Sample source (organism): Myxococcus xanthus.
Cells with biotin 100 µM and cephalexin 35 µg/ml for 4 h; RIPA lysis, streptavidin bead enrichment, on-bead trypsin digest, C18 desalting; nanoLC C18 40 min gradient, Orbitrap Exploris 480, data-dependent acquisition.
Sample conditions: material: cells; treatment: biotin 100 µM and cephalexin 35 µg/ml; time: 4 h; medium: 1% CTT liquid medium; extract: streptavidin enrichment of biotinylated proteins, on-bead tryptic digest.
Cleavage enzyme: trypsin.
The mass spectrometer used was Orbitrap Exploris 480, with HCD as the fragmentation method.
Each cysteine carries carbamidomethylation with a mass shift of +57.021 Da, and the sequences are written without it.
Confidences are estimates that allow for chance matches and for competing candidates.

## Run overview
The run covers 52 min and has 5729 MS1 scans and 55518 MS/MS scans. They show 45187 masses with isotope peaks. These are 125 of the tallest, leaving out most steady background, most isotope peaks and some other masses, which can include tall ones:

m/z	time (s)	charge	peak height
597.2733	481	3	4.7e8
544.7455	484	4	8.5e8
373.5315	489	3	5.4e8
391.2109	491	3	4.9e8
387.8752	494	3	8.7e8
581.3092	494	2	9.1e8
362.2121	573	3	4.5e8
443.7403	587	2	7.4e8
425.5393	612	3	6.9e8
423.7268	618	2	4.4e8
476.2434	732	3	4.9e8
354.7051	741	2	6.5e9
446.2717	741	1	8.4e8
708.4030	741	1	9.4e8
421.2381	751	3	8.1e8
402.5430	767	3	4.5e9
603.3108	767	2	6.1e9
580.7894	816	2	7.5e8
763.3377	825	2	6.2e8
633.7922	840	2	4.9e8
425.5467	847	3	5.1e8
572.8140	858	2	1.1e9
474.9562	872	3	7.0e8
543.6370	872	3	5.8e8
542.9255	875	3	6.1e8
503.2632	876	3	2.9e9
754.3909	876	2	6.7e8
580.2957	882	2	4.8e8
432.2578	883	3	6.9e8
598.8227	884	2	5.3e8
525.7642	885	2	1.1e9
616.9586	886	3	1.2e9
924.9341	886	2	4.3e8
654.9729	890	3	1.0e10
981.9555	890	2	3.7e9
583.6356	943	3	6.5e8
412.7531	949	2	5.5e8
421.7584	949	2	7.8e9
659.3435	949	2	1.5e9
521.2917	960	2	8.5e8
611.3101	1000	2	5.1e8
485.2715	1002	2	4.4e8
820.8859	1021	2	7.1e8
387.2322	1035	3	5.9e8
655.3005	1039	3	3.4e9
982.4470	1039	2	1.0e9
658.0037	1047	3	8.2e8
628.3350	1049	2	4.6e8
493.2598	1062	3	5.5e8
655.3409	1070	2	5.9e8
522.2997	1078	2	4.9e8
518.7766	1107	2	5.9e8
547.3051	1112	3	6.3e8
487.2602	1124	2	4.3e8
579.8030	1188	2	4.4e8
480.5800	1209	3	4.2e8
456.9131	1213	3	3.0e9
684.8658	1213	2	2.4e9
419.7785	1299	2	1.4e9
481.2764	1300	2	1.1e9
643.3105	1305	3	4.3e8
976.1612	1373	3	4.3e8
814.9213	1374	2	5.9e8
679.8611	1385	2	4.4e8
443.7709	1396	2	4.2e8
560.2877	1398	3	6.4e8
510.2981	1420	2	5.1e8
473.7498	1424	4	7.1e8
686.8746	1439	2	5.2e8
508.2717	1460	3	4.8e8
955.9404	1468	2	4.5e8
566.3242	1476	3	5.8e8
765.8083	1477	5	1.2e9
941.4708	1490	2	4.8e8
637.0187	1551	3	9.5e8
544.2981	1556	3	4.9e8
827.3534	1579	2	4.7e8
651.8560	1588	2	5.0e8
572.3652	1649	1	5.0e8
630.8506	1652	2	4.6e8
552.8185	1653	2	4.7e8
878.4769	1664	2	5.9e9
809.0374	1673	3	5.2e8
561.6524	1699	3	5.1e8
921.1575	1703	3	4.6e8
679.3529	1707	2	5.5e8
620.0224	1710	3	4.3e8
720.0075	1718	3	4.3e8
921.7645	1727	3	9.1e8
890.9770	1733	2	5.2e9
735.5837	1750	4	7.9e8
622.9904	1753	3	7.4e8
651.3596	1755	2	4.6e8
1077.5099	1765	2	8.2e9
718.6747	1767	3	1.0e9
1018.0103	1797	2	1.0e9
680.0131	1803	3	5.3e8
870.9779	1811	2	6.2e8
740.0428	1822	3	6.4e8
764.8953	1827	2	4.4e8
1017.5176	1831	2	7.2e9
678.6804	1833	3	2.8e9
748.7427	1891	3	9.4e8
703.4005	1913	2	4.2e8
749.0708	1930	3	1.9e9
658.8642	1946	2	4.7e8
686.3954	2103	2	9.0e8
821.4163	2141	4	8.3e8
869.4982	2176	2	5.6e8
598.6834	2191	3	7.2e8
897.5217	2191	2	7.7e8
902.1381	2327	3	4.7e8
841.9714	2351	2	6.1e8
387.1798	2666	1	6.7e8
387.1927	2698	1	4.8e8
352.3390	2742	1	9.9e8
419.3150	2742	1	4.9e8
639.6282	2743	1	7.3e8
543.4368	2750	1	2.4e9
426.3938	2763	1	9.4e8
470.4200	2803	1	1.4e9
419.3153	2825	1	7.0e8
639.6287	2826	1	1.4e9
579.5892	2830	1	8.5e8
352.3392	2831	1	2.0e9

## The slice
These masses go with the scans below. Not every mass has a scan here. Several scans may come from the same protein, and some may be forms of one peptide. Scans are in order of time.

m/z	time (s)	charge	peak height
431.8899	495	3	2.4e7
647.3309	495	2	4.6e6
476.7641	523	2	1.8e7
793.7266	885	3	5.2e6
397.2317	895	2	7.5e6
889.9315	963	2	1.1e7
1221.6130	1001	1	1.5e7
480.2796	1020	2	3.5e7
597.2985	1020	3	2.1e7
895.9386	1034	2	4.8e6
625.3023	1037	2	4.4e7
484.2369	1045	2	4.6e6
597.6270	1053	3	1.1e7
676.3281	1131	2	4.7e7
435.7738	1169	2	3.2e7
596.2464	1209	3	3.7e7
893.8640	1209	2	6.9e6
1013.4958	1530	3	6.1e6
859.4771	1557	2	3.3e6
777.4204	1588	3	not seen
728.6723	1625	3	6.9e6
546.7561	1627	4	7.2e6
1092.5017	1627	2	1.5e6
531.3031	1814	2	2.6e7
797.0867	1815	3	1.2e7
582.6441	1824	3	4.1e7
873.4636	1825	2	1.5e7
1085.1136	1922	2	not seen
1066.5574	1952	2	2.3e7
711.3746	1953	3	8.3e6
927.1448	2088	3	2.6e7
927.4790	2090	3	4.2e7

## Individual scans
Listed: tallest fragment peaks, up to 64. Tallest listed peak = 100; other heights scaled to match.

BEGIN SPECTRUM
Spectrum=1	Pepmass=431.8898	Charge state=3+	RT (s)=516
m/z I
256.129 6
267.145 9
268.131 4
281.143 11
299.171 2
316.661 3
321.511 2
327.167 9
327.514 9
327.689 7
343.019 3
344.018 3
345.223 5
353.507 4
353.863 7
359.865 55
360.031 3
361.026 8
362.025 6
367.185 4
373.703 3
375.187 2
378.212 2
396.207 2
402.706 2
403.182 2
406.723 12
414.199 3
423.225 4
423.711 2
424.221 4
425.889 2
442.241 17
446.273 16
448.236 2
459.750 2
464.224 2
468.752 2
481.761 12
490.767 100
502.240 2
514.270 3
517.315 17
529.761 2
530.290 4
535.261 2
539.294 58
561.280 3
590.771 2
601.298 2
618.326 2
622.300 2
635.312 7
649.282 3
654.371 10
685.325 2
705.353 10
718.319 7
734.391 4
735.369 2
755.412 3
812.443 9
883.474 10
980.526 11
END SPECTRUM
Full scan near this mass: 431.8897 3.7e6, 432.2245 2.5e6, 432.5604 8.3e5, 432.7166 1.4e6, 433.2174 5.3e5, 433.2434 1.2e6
Possible sequences:
1) DTPPAGTHATAVR: firm
Identified fragments: y10^2 490.767, y11^2 539.294, y11^3 359.865, y5 517.315, y9^2 442.241, y4 446.273, y10-H2O^2 481.761, y8^2 406.723, y10 980.526, y9 883.474, y6 654.371, int PAGT 327.167, y10^3 327.514, y8 812.443, y6^2 327.689, y3 345.223, y11-H2O^2 530.290, int PPAGT 424.221, int PPAGTH 561.280, y7 755.412, int PAGTH 464.224, y7^2 378.212, int PAGTHA 535.261, p-H2O^3 425.889

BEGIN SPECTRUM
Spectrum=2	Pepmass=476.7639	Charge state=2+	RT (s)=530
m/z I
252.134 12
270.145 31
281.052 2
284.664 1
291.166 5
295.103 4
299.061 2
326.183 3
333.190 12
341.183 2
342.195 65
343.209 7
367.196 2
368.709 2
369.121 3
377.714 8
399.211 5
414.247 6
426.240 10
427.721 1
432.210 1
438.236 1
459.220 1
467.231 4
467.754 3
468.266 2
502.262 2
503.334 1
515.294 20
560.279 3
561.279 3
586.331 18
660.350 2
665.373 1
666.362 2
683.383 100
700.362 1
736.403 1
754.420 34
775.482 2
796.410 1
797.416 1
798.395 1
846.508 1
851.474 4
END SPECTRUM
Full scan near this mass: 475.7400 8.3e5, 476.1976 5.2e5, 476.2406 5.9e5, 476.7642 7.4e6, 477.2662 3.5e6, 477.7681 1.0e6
Possible sequences:
1) TPAPATAPAR: firm
Identified fragments: y7 683.383, y7^2 342.195, y8 754.420, b3 270.145, y5 515.294, y6 586.331, y7-H2O^2 333.190, b3-H2O 252.134, y9^2 426.240, y8^2 377.714, y3 343.209, y4 414.247, y9 851.474, p-H2O^2 467.754, y3-NH3 326.183, y7-NH3 666.362, y8-H2O^2 368.709, int APAT 341.183, b4 367.196, b5 438.236, y7-H2O 665.373, y8-H2O 736.403, y6-H2O^2 284.664

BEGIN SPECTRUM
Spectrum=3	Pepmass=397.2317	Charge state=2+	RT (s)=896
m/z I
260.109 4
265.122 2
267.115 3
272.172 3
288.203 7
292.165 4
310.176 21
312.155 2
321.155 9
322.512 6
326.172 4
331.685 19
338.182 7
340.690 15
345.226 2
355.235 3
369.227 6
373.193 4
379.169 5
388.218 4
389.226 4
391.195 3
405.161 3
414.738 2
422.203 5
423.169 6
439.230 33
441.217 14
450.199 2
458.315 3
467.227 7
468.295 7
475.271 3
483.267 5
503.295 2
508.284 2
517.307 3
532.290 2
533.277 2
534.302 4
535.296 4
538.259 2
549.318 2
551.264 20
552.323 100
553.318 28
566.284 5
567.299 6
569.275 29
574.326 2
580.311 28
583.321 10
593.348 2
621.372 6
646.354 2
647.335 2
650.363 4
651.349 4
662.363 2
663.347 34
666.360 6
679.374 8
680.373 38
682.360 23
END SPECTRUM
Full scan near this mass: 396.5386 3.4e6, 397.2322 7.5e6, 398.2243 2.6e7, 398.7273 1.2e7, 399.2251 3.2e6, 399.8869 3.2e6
Possible sequences:
1) LPDVPPR: firm
Identified fragments: y6 680.373, y6-NH3 663.347, y6-H2O^2 331.685, y6^2 340.690, y5 583.321, y4 468.295, y3 369.227, y5^2 292.165, b3 326.172, y2 272.172, y6-H2O 662.363, int PDV 312.155

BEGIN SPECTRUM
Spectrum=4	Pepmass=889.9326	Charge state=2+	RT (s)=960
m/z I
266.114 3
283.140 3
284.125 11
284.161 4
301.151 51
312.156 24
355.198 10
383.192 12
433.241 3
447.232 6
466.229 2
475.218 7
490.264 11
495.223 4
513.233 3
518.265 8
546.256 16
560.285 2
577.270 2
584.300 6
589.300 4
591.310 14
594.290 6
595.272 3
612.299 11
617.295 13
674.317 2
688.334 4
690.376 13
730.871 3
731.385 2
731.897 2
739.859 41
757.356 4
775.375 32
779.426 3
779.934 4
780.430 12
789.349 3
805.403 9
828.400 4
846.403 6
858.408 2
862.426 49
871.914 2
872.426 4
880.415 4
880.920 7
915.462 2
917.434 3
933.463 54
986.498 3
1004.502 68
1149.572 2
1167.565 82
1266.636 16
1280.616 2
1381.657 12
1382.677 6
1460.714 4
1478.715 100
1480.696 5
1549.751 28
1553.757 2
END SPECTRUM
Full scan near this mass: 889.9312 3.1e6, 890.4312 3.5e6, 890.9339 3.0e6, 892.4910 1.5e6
Possible sequences:
1) TQAPDVYAAGDVTGGGTAK: firm
Identified fragments: y16 1478.715, y13 1167.565, y12 1004.502, y11 933.463, b3 301.151, y10 862.426, y16^2 739.859, y17 1549.751, int PDV 312.156, int PDVYA 546.256, y14 1266.636, y7 591.310, int PDVYAA 617.295, y8 690.376, int APDV 383.192, y15 1381.657, y6 490.264, b6 612.299, b3-NH3 284.125, y9 805.403, p-H2O^2 880.920, int PDVY 475.218, b8 846.403, b6-H2O 594.290, a6 584.300, b5-H2O 495.223, b7-H2O 757.356, y16-H2O 1460.714, b3-H2O 283.140, y5 433.241, b5 513.233, y12-H2O 986.498, b9 917.434, b6-NH3 595.272, y11-H2O 915.462

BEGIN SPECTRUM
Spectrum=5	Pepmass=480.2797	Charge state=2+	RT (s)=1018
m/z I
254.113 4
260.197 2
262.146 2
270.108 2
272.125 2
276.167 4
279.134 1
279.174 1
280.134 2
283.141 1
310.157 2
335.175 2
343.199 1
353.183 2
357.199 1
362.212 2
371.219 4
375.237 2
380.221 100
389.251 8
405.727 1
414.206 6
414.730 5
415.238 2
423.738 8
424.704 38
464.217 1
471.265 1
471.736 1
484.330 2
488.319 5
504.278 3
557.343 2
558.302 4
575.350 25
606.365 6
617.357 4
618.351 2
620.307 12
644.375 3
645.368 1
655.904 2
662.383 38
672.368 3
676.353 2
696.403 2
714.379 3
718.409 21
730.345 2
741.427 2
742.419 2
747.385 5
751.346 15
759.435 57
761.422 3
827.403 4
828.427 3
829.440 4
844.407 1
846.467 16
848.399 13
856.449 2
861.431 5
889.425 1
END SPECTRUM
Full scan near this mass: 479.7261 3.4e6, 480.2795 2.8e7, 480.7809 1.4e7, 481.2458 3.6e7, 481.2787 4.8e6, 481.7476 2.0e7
Possible sequences:
1) ISPSSVLTR: firm
Identified fragments: y7^2 380.221, y7 759.435, y6 662.383, y5 575.350, y8 846.467, y8^2 423.738, y3 389.251, y4 488.319, y8-H2O^2 414.730, y7-H2O^2 371.219, y8-NH3 829.440, int SPS-H2O 254.113, y2 276.167, y6-H2O 644.375, int SPS 272.125, y7-H2O 741.427, y5-H2O 557.343, y5-H2O^2 279.174
Probable second peptide in the scan: IPMGVEGMK (2+), giving y3 335.175, y4 464.217, y6 620.307, y7 751.346, y8 848.399

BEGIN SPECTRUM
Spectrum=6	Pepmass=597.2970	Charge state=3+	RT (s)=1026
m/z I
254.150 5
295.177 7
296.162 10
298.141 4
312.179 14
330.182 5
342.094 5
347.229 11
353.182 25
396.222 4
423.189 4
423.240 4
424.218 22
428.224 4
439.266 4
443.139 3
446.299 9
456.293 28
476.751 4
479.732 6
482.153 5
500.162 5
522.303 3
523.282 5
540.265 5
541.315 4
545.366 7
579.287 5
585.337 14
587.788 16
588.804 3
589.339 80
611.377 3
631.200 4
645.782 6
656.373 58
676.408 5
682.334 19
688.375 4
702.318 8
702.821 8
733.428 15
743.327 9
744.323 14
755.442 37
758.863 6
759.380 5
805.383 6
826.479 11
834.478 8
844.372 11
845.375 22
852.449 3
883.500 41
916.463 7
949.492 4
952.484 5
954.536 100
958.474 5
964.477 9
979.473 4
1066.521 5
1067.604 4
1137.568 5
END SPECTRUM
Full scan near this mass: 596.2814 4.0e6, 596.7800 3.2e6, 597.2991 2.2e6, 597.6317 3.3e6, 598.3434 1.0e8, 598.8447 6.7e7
Possible sequences:
1) LANGAPEAGGPSLDDIHR: good
Identified fragments: y13^2 682.334, y2 312.179, y11 1137.568, y10 1066.521, y8 952.484, y7^2 428.224, y8^2 476.751
Probable second peptide in the scan: ENDTGMVVLSK (2+), giving y3 347.229, y4 446.299, y5 545.366, y6 676.408, y7 733.428, y8 834.478

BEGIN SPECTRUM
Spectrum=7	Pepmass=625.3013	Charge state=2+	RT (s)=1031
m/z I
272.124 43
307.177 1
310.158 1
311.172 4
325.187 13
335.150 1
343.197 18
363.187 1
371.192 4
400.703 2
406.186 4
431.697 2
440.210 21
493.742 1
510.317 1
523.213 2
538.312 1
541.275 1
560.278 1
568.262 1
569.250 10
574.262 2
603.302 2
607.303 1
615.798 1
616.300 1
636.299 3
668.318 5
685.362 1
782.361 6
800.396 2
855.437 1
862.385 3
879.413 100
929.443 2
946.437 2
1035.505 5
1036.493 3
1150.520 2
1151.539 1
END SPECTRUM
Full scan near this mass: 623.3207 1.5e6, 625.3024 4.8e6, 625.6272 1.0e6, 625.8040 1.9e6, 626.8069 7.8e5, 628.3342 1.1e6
Possible sequences:
1) VDGVPNVYACR: firm
Identified fragments: y7 879.413, b3 272.124, y7^2 440.210, a4 343.197, y4 569.250, y6 782.361, y5 668.318, y9 1035.505, b4 371.192, int VPN 311.172, y3 406.186, y7-NH3 862.385, y7-NH3^2 431.697, y10 1150.520, y2 335.150, p-H2O^2 616.300
Probable second peptide in the scan: RKVEDGDEYFICSEK (3+), giving y3 363.187, y5 636.299, b6 685.362, y7 946.437

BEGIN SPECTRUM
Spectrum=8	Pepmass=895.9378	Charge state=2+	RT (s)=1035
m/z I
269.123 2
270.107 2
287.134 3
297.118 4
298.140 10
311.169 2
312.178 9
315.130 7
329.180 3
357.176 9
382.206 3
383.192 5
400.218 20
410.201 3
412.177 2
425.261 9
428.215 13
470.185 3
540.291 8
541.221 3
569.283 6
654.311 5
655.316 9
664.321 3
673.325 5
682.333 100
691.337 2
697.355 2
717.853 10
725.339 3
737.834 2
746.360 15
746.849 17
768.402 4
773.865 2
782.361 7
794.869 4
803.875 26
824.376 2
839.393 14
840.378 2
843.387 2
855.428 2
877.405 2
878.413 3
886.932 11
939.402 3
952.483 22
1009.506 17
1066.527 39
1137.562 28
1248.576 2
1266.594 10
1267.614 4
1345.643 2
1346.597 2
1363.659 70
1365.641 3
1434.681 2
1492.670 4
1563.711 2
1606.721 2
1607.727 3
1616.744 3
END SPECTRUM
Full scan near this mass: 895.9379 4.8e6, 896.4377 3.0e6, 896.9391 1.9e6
Relative to scan 6, this peptide measures about 0.99 Da heavier. The peaks in common include that scan's y2, y8, y10, y11 and y13^2.
Possible sequences:
1) LAN[Deamidated]GAPEAGGPSLDDIHR: firm
Identified fragments: y13^2 682.333, y13 1363.659, y10 1066.527, y11 1137.562, y16^2 803.875, y8 952.483, a5 400.218, y9 1009.506, y15^2 746.360, b10 839.393, b5 428.215, p-H2O^2 886.932, y12 1266.594, int APE 298.140, y14^2 717.853, y3 425.261, y5 655.316, y2 312.178, b4 357.176, y4 540.291, b9 782.361, int AN[Deamidated]GA 315.130, y11^2 569.283, y13-H2O^2 673.325, b7 654.311, y6 768.402, y16-H2O^2 794.869, b17 1616.744, b8 725.339, a4 329.180, b5-H2O 410.201, y16 iso1 1607.727, y16 1606.721, y13-H2O 1345.643, y12-H2O 1248.576, y14 1434.681, y7 855.428, a8 697.355

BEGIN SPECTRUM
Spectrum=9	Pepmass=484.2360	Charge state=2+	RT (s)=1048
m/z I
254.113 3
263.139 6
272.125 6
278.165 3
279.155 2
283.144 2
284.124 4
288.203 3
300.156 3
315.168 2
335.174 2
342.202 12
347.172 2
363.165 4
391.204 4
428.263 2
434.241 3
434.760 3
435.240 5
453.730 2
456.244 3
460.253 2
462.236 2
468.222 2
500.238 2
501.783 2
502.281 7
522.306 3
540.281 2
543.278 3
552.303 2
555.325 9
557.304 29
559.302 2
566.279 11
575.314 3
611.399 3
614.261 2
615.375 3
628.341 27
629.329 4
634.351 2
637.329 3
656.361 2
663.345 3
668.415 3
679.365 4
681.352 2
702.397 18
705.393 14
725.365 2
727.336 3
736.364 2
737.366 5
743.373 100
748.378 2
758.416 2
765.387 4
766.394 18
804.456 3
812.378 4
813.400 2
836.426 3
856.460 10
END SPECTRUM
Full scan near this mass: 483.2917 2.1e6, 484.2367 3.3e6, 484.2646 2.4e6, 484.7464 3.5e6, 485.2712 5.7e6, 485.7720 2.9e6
Possible sequences:
1) MAQDFSLR: good
Identified fragments: y6 765.387, y7 836.426, y5 637.329, y4 522.306, y2 288.203

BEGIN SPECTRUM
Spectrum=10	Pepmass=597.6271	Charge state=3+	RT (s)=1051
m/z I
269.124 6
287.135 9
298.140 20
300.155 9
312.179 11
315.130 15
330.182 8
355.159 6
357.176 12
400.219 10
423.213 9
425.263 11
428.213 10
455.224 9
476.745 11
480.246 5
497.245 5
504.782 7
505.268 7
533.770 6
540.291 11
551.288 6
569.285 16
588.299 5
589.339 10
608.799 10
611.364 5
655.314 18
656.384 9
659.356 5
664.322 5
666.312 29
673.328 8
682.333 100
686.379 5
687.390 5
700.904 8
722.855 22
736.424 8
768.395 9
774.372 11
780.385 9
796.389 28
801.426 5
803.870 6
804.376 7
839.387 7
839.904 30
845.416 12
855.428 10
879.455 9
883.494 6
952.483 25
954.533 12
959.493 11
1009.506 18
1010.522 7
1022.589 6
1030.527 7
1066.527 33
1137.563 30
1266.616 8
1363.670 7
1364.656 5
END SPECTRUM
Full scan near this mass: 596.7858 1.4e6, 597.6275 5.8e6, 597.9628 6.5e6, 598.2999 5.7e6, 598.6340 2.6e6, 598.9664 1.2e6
The same neutral mass as scan 8, in a different charge state and at about the same time. The peaks in common include scan 8's y9, y10, y11, y11^2, y12, y13, y13^2 and y16^2.
Possible sequences:
1) LAN[Deamidated]GAPEAGGPSLDDIHR: firm
Identified fragments: y13^2 682.333, y10 1066.527, y11 1137.563, y8 952.483, int APE 298.140, y5 655.314, y9 1009.506, y11^2 569.285, int AN[Deamidated]GA 315.130, b4 357.176, y3 425.263, y2 312.179, y8^2 476.745, y4 540.291, a5 400.219, b5 428.213, y7 855.428, b3 300.155, y6 768.395, y12 1266.616, y13-H2O^2 673.328, y16^2 iso1 804.376, y13 1363.670, b10 839.387, y10^2 533.770, int GAPE 355.159, y16^2 803.870

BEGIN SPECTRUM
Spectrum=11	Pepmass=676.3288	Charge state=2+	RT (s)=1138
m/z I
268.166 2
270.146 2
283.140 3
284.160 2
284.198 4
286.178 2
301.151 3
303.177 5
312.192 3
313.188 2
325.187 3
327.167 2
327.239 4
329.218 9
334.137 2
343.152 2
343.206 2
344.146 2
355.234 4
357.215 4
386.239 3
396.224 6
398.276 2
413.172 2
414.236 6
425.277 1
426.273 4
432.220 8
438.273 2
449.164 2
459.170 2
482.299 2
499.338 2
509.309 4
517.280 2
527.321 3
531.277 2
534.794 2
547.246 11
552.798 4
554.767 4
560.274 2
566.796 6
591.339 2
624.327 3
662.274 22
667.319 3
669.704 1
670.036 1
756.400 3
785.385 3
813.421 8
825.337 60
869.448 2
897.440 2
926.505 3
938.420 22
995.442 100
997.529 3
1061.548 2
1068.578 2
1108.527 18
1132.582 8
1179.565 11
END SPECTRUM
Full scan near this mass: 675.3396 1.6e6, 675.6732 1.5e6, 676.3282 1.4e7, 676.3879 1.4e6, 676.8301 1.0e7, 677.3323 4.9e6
Possible sequences:
1) ATALGLYDDEAGR: firm
Identified fragments: y9 995.442, y7 825.337, y8 938.420, y6 662.274, y10 1108.527, y11 1179.565, y5 547.246, a4 329.218, y4 432.220, b5-H2O 396.224, b5 414.236, y3 303.177, b6-H2O 509.309, int ALGL 355.234, b4 357.215, y10^2 554.767, int LGL 284.198, p-H2O^2 667.319, a5 386.239, b6 527.321, int TAL-H2O 268.166, y7^2 413.172, int TAL 286.178

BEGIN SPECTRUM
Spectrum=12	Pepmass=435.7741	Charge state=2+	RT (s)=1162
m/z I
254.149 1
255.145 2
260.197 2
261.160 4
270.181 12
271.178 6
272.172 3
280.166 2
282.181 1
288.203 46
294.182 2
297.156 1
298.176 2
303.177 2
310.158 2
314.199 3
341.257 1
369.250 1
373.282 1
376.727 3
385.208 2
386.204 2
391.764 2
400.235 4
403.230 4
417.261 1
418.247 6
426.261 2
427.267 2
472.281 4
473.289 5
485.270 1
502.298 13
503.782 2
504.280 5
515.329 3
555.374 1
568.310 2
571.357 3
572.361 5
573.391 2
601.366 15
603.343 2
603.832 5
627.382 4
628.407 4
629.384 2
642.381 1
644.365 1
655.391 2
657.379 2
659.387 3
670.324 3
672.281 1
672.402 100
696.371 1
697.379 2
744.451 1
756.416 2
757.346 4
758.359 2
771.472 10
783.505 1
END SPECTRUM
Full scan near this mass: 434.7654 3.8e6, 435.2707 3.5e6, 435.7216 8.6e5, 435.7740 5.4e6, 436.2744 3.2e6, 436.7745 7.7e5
Possible sequences:
1) VVAVVDLR: firm
Identified fragments: y6 672.402, y2 288.203, y5 601.366, y4 502.298, b3 270.181, y7 771.472, y2-NH3 271.178, y3 403.230, int AVVD 385.208, y3-NH3 386.204, a4 341.257, b4 369.250, y4-NH3 485.270

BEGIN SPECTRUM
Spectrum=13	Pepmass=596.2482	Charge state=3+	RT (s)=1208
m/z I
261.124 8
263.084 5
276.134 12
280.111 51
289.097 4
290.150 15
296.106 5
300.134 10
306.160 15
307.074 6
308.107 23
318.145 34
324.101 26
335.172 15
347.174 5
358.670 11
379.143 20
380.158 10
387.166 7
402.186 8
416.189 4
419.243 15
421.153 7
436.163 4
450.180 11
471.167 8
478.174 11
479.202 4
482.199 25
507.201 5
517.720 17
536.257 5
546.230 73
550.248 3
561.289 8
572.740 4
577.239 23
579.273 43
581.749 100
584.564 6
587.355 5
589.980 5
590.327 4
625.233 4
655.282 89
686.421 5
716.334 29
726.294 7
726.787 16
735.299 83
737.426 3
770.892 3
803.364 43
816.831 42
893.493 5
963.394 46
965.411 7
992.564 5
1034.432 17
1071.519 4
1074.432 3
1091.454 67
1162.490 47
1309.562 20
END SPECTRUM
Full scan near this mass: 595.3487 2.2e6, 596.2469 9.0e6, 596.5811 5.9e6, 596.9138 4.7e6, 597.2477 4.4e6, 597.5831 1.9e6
Possible sequences:
1) GPYCFAGACSHCLMR: firm
Identified fragments: y10^2 581.749, y11^2 655.282, y12^2 735.299, y9^2 546.230, y9 1091.454, int CF-CO 280.111, y10 1162.490, y7 963.394, y6 803.364, y4 579.273, y13^2 816.831, b3 318.145, y5 716.334, int YC 324.101, y7^2 482.199, y14^3 577.239, int CF 308.107, y11 1309.562, int CFA 379.143, y8^2 517.720, y8 1034.432, y12-NH3^2 726.787, a3 290.150, y2 306.160, y3 419.243, int FAG 276.134, y5^2 358.670, b4 478.174, a4 450.180, b3-H2O 300.134, int PY 261.124, y6^2 402.186, int YCF 471.167, y12-H2O^2 726.294, int PYC 421.153, int YC-CO 296.106, int FAGA 347.174, int CFAG 436.163, int GAC 289.097, y10-H2O^2 572.740, y9-NH3 1074.432

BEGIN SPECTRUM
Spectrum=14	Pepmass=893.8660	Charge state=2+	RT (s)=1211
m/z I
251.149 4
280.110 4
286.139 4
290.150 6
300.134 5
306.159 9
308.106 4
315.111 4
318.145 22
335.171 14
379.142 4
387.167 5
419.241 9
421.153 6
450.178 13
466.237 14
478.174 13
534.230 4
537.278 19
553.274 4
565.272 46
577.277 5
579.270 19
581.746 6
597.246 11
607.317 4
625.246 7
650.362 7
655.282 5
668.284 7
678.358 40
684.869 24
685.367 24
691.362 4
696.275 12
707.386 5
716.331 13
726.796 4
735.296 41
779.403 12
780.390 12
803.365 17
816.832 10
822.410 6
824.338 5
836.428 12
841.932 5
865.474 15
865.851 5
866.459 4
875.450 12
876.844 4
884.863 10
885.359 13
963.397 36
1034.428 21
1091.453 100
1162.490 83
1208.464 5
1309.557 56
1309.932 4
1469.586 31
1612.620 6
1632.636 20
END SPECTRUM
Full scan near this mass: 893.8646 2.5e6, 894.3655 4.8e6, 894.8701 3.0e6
Same neutral mass as scan 13, at another charge and at about the same time. Recurring here: scan 13's y8, y9, y10, y10^2, y11, y11^2, y12^2 and y13^2.
Possible sequences:
1) GPYCFAGACSHCLMR: firm
Identified fragments: y9 1091.453, y10 1162.490, y11 1309.557, y12^2 735.296, y7 963.397, y12 1469.586, b3 318.145, y8 1034.428, y13 1632.636, y4 579.270, y6 803.365, a4 450.178, b4 478.174, y5 716.331, p-NH3^2 885.359, b6 696.275, a5 597.246, p-H2O^2 884.863, y13^2 816.832, y3 419.241, y2 306.159, b5 625.246, a6 668.284, b14 1612.620, y10^2 581.746, a3 290.150, int PYC 421.153, b8 824.338, b3-H2O 300.134, y11^2 655.282, b11 1208.464, int CF 308.106, int CFA 379.142, int CF-CO 280.110, y12-NH3^2 726.796

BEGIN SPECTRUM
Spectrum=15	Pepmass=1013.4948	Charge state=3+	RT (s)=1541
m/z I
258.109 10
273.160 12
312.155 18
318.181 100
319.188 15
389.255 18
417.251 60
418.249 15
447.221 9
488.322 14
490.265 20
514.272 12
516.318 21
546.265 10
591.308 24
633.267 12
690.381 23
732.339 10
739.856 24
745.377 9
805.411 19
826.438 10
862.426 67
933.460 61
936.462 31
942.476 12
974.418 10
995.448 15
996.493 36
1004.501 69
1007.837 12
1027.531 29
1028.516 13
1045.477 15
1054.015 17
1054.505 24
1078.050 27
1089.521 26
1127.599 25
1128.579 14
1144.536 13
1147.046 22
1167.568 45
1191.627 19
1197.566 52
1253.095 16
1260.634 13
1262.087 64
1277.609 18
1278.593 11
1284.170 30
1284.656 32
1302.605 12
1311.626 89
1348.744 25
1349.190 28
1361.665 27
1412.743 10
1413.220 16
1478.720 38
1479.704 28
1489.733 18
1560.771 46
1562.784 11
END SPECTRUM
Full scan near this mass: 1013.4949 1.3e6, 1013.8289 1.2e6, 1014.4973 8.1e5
Relative to scan 4, this peptide measures about 1259.61 Da heavier. The peaks in common include scan 4's y8, y9, y10, y11, y12, y13, y16 and y16^2. Moved by the same mass: that scan's b3 to 1560.771 (b15 here).
Possible sequences:
1) GLFVVETDADGRTQAPDVYAAGDVTGGGTAK: firm
Identified fragments: b3 318.181, y27^2 1311.626, y12 1004.501, y10 862.426, y26^2 1262.087, y11 933.460, b4 417.251, y25^2 1197.566, b15 1560.771, y13 1167.568, y16 1478.720, y21^2 996.493, b18^2 936.462, b13 1361.665, y23^2 1089.521, y7 591.308, y16^2 739.856, y8 690.381, y24^2 1147.046, b5 516.318, y6 490.265, y9 805.411, b14 1489.733, a4 389.255, int PDV 312.155, y22^2 1054.015, y26-H2O^2 1253.095, y22-NH3^2 1045.477, a5 488.322, b12 1260.634, p-NH3^3 1007.837, y27-H2O^2 1302.605, b14^2 745.377

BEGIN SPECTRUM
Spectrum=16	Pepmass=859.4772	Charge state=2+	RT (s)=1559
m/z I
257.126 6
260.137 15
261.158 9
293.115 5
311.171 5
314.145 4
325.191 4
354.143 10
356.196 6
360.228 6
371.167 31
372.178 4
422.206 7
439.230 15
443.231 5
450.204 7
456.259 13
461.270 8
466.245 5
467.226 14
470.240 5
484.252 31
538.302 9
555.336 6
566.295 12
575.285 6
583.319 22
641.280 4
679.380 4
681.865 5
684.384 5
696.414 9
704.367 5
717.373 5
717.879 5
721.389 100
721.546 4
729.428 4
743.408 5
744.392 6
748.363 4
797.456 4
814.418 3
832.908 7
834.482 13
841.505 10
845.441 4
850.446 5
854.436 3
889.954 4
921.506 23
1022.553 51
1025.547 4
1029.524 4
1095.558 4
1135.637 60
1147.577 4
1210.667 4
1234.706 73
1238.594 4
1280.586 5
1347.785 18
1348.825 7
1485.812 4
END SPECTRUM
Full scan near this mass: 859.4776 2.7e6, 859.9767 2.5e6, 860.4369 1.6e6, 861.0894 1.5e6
Possible sequences:
1) GGQQIVITSIPYTVNK: firm
Identified fragments: y6 721.389, y11 1234.706, y10 1135.637, y9 1022.553, b4 371.167, b5 484.252, y8 921.506, b6 583.319, y12 1347.785, b5-NH3 467.226, a5 456.259, y7 834.482, b6-NH3 566.295, b4-NH3 354.143, y2 261.158, b7 696.414, y4 461.270, y3 360.228, int QQ 257.126, int PYTVN 575.285, y6-NH3 704.367, b5-H2O 466.245, b7-NH3 679.380, b8 797.456, int GQQ 314.145, y13-H2O^2 729.428

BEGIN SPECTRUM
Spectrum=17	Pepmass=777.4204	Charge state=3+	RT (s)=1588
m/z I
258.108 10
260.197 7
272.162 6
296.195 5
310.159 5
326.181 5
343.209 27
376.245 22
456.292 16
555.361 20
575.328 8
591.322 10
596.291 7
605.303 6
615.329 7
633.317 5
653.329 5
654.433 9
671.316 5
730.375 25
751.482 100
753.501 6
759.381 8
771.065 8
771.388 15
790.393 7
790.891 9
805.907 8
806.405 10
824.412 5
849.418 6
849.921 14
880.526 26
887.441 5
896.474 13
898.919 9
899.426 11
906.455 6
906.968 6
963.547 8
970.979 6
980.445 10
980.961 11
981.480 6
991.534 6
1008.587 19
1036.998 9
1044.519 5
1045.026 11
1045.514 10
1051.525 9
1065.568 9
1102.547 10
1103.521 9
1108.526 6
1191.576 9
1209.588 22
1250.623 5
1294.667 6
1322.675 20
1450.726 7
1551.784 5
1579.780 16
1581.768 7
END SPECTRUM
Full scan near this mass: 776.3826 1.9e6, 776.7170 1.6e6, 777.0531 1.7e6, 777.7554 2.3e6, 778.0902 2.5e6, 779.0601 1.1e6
Possible sequences:
1) TVAFRPTYDGTLQEPVVIPAR: firm
Identified fragments: y7 751.482, y3 343.209, y8 880.526, y7^2 376.245, b11 1209.588, y5 555.361, b12 1322.675, y9 1008.587, b14 1579.780, y4 456.292, int QE 258.108, b11-H2O 1191.576, y19^2 1065.568, y6 654.433, b9 1051.525, b14^2 iso1 790.891, b5 575.328, b11-H2O^2 596.291, b14^2 790.393, b13 1450.726, b11^2 605.303, b10 1108.526, b3 272.162, int PVV 296.195, b12-NH3^2 653.329, y3-NH3 326.181, a14 1551.784

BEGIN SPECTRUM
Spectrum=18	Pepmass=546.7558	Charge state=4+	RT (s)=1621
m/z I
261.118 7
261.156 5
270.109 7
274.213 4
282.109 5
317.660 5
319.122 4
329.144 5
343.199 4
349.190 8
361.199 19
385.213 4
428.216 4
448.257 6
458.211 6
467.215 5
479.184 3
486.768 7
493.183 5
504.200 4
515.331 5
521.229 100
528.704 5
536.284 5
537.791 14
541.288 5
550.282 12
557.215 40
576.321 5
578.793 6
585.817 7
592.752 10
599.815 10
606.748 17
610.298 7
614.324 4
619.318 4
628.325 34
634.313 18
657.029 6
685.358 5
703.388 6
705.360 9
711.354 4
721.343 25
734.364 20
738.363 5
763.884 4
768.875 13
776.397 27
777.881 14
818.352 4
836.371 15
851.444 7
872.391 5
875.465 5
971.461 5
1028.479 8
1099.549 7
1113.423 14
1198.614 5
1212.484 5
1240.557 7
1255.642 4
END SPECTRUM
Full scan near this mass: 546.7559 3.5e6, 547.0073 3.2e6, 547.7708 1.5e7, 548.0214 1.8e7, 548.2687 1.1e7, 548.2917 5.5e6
Possible sequences:
1) GMDHHEMFAGVPVAEQVMAK: firm
Identified fragments: b10^2 557.215, y7 776.397, b11^2 606.748, b10 1113.423, y6 705.360, y3 349.190, y9^2 486.768, y4 448.257, b9^2 528.704, int AEQ 329.144, b11 1212.484, y5 576.321, y8 875.465, b8^2 493.183, int VAEQ 428.216

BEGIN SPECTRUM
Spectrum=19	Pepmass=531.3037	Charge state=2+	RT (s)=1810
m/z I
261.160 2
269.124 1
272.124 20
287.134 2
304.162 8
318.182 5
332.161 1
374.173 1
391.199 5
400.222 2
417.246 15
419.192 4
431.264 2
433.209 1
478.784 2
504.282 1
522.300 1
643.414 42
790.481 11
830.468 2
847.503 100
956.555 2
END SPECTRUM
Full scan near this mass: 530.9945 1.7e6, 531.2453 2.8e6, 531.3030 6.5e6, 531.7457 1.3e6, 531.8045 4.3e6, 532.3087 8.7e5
Possible sequences:
1) DVGFLLIER: firm
Identified fragments: y7 847.503, y5 643.414, b3 272.124, y3 417.246, y6 790.481, y2 304.162, int GFL 318.182, a4 391.199, b4 419.192, y2-NH3 287.134, int GFLL 431.264, y3-NH3 400.222, int FL 261.160, p-H2O^2 522.300

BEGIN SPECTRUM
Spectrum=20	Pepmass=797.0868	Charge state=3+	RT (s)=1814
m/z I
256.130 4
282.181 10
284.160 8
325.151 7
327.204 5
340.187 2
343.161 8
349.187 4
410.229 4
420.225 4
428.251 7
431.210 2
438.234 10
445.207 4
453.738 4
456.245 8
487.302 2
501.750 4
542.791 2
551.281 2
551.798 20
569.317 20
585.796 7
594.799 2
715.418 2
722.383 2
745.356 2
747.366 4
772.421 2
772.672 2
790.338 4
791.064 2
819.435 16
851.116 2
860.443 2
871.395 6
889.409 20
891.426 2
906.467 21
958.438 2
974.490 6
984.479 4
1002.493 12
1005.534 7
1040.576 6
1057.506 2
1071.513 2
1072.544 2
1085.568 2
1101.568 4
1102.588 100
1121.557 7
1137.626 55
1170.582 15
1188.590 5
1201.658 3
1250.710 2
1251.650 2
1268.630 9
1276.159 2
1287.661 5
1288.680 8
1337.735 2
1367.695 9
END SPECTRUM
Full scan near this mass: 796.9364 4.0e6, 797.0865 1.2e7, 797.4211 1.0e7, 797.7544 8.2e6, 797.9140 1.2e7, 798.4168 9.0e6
Possible sequences:
1) EKVSCDAVLVSVPVSPSFELAR: firm
Identified fragments: y10 1102.588, y8 906.467, b8 889.409, y10^2 551.798, y7 819.435, b11-H2O 1170.582, b9 1002.493, b13-NH3 1367.695, y12 1288.680, int SVP 284.160, b11-H2O^2 585.796, y9 1005.534, b8-H2O 871.395, b11 1188.590, b12 1287.661, b9^2 501.750, b9-H2O 984.479, y8^2 453.738, b7 790.338, b8^2 445.207, b10 1101.568, y11 1201.658, b11^2 594.799, y10-H2O^2 542.791, b10^2 551.281, y6 722.383, b3-NH3 340.187, y10-NH3 1085.568, b20^2 1072.544
Probable second peptide in the scan: VQVFFNIDLNNSGK (2+), giving b3 327.204, y7 747.366, y8 860.443, y9 974.490, y10 1121.557, y11 1268.630

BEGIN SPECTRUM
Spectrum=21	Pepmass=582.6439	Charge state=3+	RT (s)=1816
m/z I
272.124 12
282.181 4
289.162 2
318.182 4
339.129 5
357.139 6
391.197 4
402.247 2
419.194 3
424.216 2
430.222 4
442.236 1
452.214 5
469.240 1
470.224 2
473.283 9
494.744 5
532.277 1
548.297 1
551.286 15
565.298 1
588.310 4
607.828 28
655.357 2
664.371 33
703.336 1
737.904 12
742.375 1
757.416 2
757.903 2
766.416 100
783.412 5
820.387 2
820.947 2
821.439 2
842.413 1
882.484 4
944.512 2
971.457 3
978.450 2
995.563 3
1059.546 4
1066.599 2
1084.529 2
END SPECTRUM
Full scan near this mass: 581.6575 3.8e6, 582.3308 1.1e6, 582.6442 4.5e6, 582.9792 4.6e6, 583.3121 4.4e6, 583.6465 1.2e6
Possible sequences:
1) DVGFLLIERDDALGGR: firm
Identified fragments: y14^2 766.416, y12^2 664.371, y11^2 607.828, y10^2 551.286, y13^2 737.904, b3 272.124, y5 473.283, y9^2 494.744, y8^2 430.222, int GFL 318.182, a4 391.197, y6 588.310, b4 419.194, y9-NH3 971.457, b14^2 757.903, y3 289.162, y10-NH3 1084.529, y14-H2O^2 757.416, y4 402.247, b5 532.277, y7 703.336, y8-NH3 842.413

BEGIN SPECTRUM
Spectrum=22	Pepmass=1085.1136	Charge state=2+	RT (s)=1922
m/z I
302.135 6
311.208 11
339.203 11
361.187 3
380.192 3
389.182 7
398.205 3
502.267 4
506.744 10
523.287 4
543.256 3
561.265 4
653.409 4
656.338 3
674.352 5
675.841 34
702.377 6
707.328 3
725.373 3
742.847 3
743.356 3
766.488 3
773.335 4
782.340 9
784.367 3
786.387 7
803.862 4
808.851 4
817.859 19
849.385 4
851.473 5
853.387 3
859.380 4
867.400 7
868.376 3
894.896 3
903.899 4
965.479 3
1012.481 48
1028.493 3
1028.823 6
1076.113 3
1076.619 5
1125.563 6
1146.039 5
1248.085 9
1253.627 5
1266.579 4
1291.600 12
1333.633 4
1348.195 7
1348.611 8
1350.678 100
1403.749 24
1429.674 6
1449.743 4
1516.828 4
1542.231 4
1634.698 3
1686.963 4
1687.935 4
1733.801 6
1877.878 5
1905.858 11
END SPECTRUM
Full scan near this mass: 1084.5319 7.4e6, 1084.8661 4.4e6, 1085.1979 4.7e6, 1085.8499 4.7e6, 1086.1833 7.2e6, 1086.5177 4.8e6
Possible sequences:
1) QLAGLGLLPK[Biotin]TPAPATAPAR: speculative
Identified fragments: y12 1403.749, y12^2 702.377, y9 851.473, p-NH3^2 1076.619, b6-NH3 523.287, y15 1686.963, y13 1516.828, b7 653.409, b8 766.488, p-H2O^2 1076.113

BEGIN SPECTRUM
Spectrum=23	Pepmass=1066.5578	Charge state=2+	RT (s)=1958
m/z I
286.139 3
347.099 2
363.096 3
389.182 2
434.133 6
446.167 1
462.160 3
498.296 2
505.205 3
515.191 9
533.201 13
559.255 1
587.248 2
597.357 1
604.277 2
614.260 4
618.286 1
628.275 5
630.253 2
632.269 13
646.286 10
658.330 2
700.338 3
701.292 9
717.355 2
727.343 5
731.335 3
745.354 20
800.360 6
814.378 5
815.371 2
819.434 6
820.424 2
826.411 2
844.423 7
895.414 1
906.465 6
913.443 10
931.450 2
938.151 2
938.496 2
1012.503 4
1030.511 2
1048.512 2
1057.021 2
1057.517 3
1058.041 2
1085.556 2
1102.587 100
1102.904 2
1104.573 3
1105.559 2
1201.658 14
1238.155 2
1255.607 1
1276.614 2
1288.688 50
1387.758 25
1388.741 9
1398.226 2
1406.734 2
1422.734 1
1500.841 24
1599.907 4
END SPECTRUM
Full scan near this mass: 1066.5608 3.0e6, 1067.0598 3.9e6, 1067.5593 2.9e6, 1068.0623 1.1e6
Against scan 20, the neutral mass is about 257.14 Da lighter. Shared peaks include that scan's y7, y8, y10, y11 and y12. Moved by the same mass: that scan's b7 to 533.201 (b5 here), b8 to 632.269 (b6 here), b9 to 745.354 (b7 here), b10 to 844.423 (b8 here), b11 to 931.450 (b9 here).
Possible sequences:
1) VSCDAVLVSVPVSPSFELAR: good
Identified fragments: y10 1102.587, y12 1288.688, y13 1387.758, y14 1500.841, b7 745.354, y11 1201.658, b6 632.269, b5 533.201, b9-H2O 913.443, b5-H2O 515.191, b8 844.423, int SCDA 434.133, y7 819.434, y8 906.465, b7-H2O 727.343, b10-H2O 1012.503, b6-H2O 614.260, y15 1599.907, int SCD 363.096, a5 505.205, b4 462.160, int DAV 286.139, a7 717.355, b8-H2O 826.411, int CDA 347.099, y10-NH3 1085.556, b9 931.450, a6 604.277, p-NH3^2 1058.041, int CDAV 446.167

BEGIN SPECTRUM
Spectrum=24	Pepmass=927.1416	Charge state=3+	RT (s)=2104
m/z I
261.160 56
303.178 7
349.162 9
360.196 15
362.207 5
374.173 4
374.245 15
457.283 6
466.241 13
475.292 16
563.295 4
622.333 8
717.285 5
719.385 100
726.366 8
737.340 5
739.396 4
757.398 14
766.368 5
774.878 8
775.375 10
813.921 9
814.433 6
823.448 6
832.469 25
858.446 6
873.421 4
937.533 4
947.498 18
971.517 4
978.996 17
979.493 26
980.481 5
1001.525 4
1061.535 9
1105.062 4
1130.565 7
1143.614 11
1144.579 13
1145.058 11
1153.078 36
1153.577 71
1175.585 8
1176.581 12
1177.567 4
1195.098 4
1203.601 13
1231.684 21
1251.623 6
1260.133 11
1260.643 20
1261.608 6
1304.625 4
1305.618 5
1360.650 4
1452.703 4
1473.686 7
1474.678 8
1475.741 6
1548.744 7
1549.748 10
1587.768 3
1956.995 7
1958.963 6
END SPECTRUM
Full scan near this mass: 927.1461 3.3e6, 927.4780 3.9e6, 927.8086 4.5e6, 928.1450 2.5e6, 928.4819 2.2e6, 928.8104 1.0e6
Possible sequences:
1) FLLTPGGHPPTLPFENNDLPGVYAGR: firm
Identified fragments: y7 719.385, y22^2 iso1 1153.577, b2 261.160, y22^2 1153.078, y18^2 iso1 979.493, y8 832.469, b12 1231.684, y24^2 iso1 1260.643, y9 947.498, y18^2 978.996, b4 475.292, y7^2 360.196, b3 374.245, y23^2 1203.601, y4 466.241, y11 iso1 1176.581, y24^2 1260.133, y14^2 iso1 775.375, y14 iso1 1549.748, y10 1061.535, int PGGH 349.162, y14^2 774.878, y11 1175.585, y6 622.333, y14 1548.744, y18 1956.995, y3 303.178, b4-H2O 457.283, y24-NH3^2 1251.623, b8 823.448, y12 iso1 1305.618, int PFENND 717.285, y14-NH3^2 766.368, y12 1304.625, int PFE 374.173

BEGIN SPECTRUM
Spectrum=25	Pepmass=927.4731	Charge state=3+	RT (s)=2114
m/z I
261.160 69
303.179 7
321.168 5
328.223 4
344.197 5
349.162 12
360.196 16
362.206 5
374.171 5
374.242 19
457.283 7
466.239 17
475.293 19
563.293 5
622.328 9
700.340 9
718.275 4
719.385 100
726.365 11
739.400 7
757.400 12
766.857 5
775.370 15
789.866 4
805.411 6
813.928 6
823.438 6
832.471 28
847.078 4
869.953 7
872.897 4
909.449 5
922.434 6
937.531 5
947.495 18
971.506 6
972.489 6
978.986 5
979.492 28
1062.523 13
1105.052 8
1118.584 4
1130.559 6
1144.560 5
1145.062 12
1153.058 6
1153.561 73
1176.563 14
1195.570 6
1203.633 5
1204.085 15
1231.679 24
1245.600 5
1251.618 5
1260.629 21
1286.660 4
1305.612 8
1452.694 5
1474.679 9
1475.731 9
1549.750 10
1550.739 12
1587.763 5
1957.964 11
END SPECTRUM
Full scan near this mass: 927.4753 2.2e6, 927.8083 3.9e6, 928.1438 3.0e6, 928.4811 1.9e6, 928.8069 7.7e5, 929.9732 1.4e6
Against scan 24, this peptide measures about 0.99 Da heavier. Shared peaks include scan 24's b12, y3, y4, y6, y7, y7^2, y8 and y9. Shifted by that mass, divided by the ion's charge: that scan's y10 to 1062.523, y11 to 1176.563, y12 to 1305.612, y14 to 1549.750, y14^2 to 775.370.
Possible sequences:
1) FLLTPGGHPPTLPFENN[Deamidated]DLPGVYAGR: firm
Identified fragments: y7 719.385, y22^2 1153.561, b2 261.160, y8 832.471, y18^2 979.492, b12 1231.679, y24^2 1260.629, b3 374.242, b4 475.293, y9 947.495, y4 466.239, y7^2 360.196, y23^2 1204.085, y14^2 775.370, y11 1176.563, y10 1062.523, int PGGH 349.162, y22-NH3^2 1145.062, y18 1957.964, y14 1549.750, y6 622.328, y12 1305.612, y21^2 1105.052, b4-H2O 457.283, y3 303.179, y17-NH3^2 922.434, y23-NH3^2 1195.570, b8 823.438, int PFE 374.171, y13 1452.694, y14-NH3^2 766.857, y22-H2O^2 1144.560, y24-H2O^2 1251.618, int LLT 328.223, b11 1118.584

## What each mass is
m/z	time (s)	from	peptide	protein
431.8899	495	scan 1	DTPPAGTHATAVR	Pyridine nucleotide-disulphide oxidoreductase (Q1D5D1)
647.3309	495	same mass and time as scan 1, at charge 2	DTPPAGTHATAVR	Pyridine nucleotide-disulphide oxidoreductase (Q1D5D1)
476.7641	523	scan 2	TPAPATAPAR	Pyridine nucleotide-disulphide oxidoreductase (Q1D5D1)
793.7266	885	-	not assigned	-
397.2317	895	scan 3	LPDVPPR	Pyridine nucleotide-disulphide oxidoreductase (Q1D5D1)
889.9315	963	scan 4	TQAPDVYAAGDVTGGGTAK	Pyridine nucleotide-disulphide oxidoreductase (Q1D5D1)
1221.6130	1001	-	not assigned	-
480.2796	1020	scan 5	ISPSSVLTR	Pyridine nucleotide-disulphide oxidoreductase (Q1D5D1)
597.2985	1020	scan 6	LANGAPEAGGPSLDDIHR	Pyridine nucleotide-disulphide oxidoreductase (Q1D5D1)
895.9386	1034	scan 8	LAN[Deamidated]GAPEAGGPSLDDIHR	Pyridine nucleotide-disulphide oxidoreductase (Q1D5D1)
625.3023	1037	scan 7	VDGVPNVYACR	Pyridine nucleotide-disulphide oxidoreductase (Q1D5D1)
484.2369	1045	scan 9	MAQDFSLR	DNA topoisomerase (ATP-hydrolyzing) (A0AAE6FZ36)
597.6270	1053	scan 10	LAN[Deamidated]GAPEAGGPSLDDIHR	Pyridine nucleotide-disulphide oxidoreductase (Q1D5D1)
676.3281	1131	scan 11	ATALGLYDDEAGR	Pyridine nucleotide-disulphide oxidoreductase (Q1D5D1)
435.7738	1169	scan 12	VVAVVDLR	Pyridine nucleotide-disulphide oxidoreductase (Q1D5D1)
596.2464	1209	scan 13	GPYCFAGACSHCLMR	Pyridine nucleotide-disulphide oxidoreductase (Q1D5D1)
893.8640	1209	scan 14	GPYCFAGACSHCLMR	Pyridine nucleotide-disulphide oxidoreductase (Q1D5D1)
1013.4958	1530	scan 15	GLFVVETDADGRTQAPDVYAAGDVTGGGTAK	Pyridine nucleotide-disulphide oxidoreductase (Q1D5D1)
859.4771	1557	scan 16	GGQQIVITSIPYTVNK	DNA topoisomerase (ATP-hydrolyzing) (A0AAE6FZ36)
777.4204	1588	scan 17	TVAFRPTYDGTLQEPVVIPAR	DNA topoisomerase (ATP-hydrolyzing) (A0AAE6FZ36)
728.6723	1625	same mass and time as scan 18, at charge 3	GMDHHEMFAGVPVAEQVMAK	Pyridine nucleotide-disulphide oxidoreductase (Q1D5D1)
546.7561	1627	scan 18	GMDHHEMFAGVPVAEQVMAK	Pyridine nucleotide-disulphide oxidoreductase (Q1D5D1)
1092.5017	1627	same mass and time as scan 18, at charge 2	GMDHHEMFAGVPVAEQVMAK	Pyridine nucleotide-disulphide oxidoreductase (Q1D5D1)
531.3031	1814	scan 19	DVGFLLIER	Pyridine nucleotide-disulphide oxidoreductase (Q1D5D1)
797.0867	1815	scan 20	EKVSCDAVLVSVPVSPSFELAR	Pyridine nucleotide-disulphide oxidoreductase (Q1D5D1)
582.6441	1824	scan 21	DVGFLLIERDDALGGR	Pyridine nucleotide-disulphide oxidoreductase (Q1D5D1)
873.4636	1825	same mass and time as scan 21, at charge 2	DVGFLLIERDDALGGR	Pyridine nucleotide-disulphide oxidoreductase (Q1D5D1)
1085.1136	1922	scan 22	QLAGLGLLPK[Biotin]TPAPATAPAR (only a guess)	Pyridine nucleotide-disulphide oxidoreductase (Q1D5D1), if the peptide is right
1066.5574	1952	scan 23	VSCDAVLVSVPVSPSFELAR	Pyridine nucleotide-disulphide oxidoreductase (Q1D5D1)
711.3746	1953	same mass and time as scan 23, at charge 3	VSCDAVLVSVPVSPSFELAR	Pyridine nucleotide-disulphide oxidoreductase (Q1D5D1)
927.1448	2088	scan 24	FLLTPGGHPPTLPFENNDLPGVYAGR	Pyridine nucleotide-disulphide oxidoreductase (Q1D5D1)
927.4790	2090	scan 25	FLLTPGGHPPTLPFENN[Deamidated]DLPGVYAGR	Pyridine nucleotide-disulphide oxidoreductase (Q1D5D1)

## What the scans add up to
- Scans 1, 2, 3, 4, 5, 6, 7, 8, 10, 11, 12, 13, 14, 15, 18, 19, 20, 21, 23, 24 and 25: 17 peptides of Pyridine nucleotide-disulphide oxidoreductase (MXAN_3962, Q1D5D1). These scans cover residues 22-28, 72-97, 130-149, 163-172, 198-253, 275-300, 339-359, 384-405 and 418-448 of its 466 residues. Scan 22 may belong here too.
- Scans 9, 16 and 17: 3 peptides of DNA topoisomerase (ATP-hydrolyzing) (BHS09_11930, A0AAE6FZ36). These scans cover residues 139-146, 189-209 and 302-317 of its 812 residues.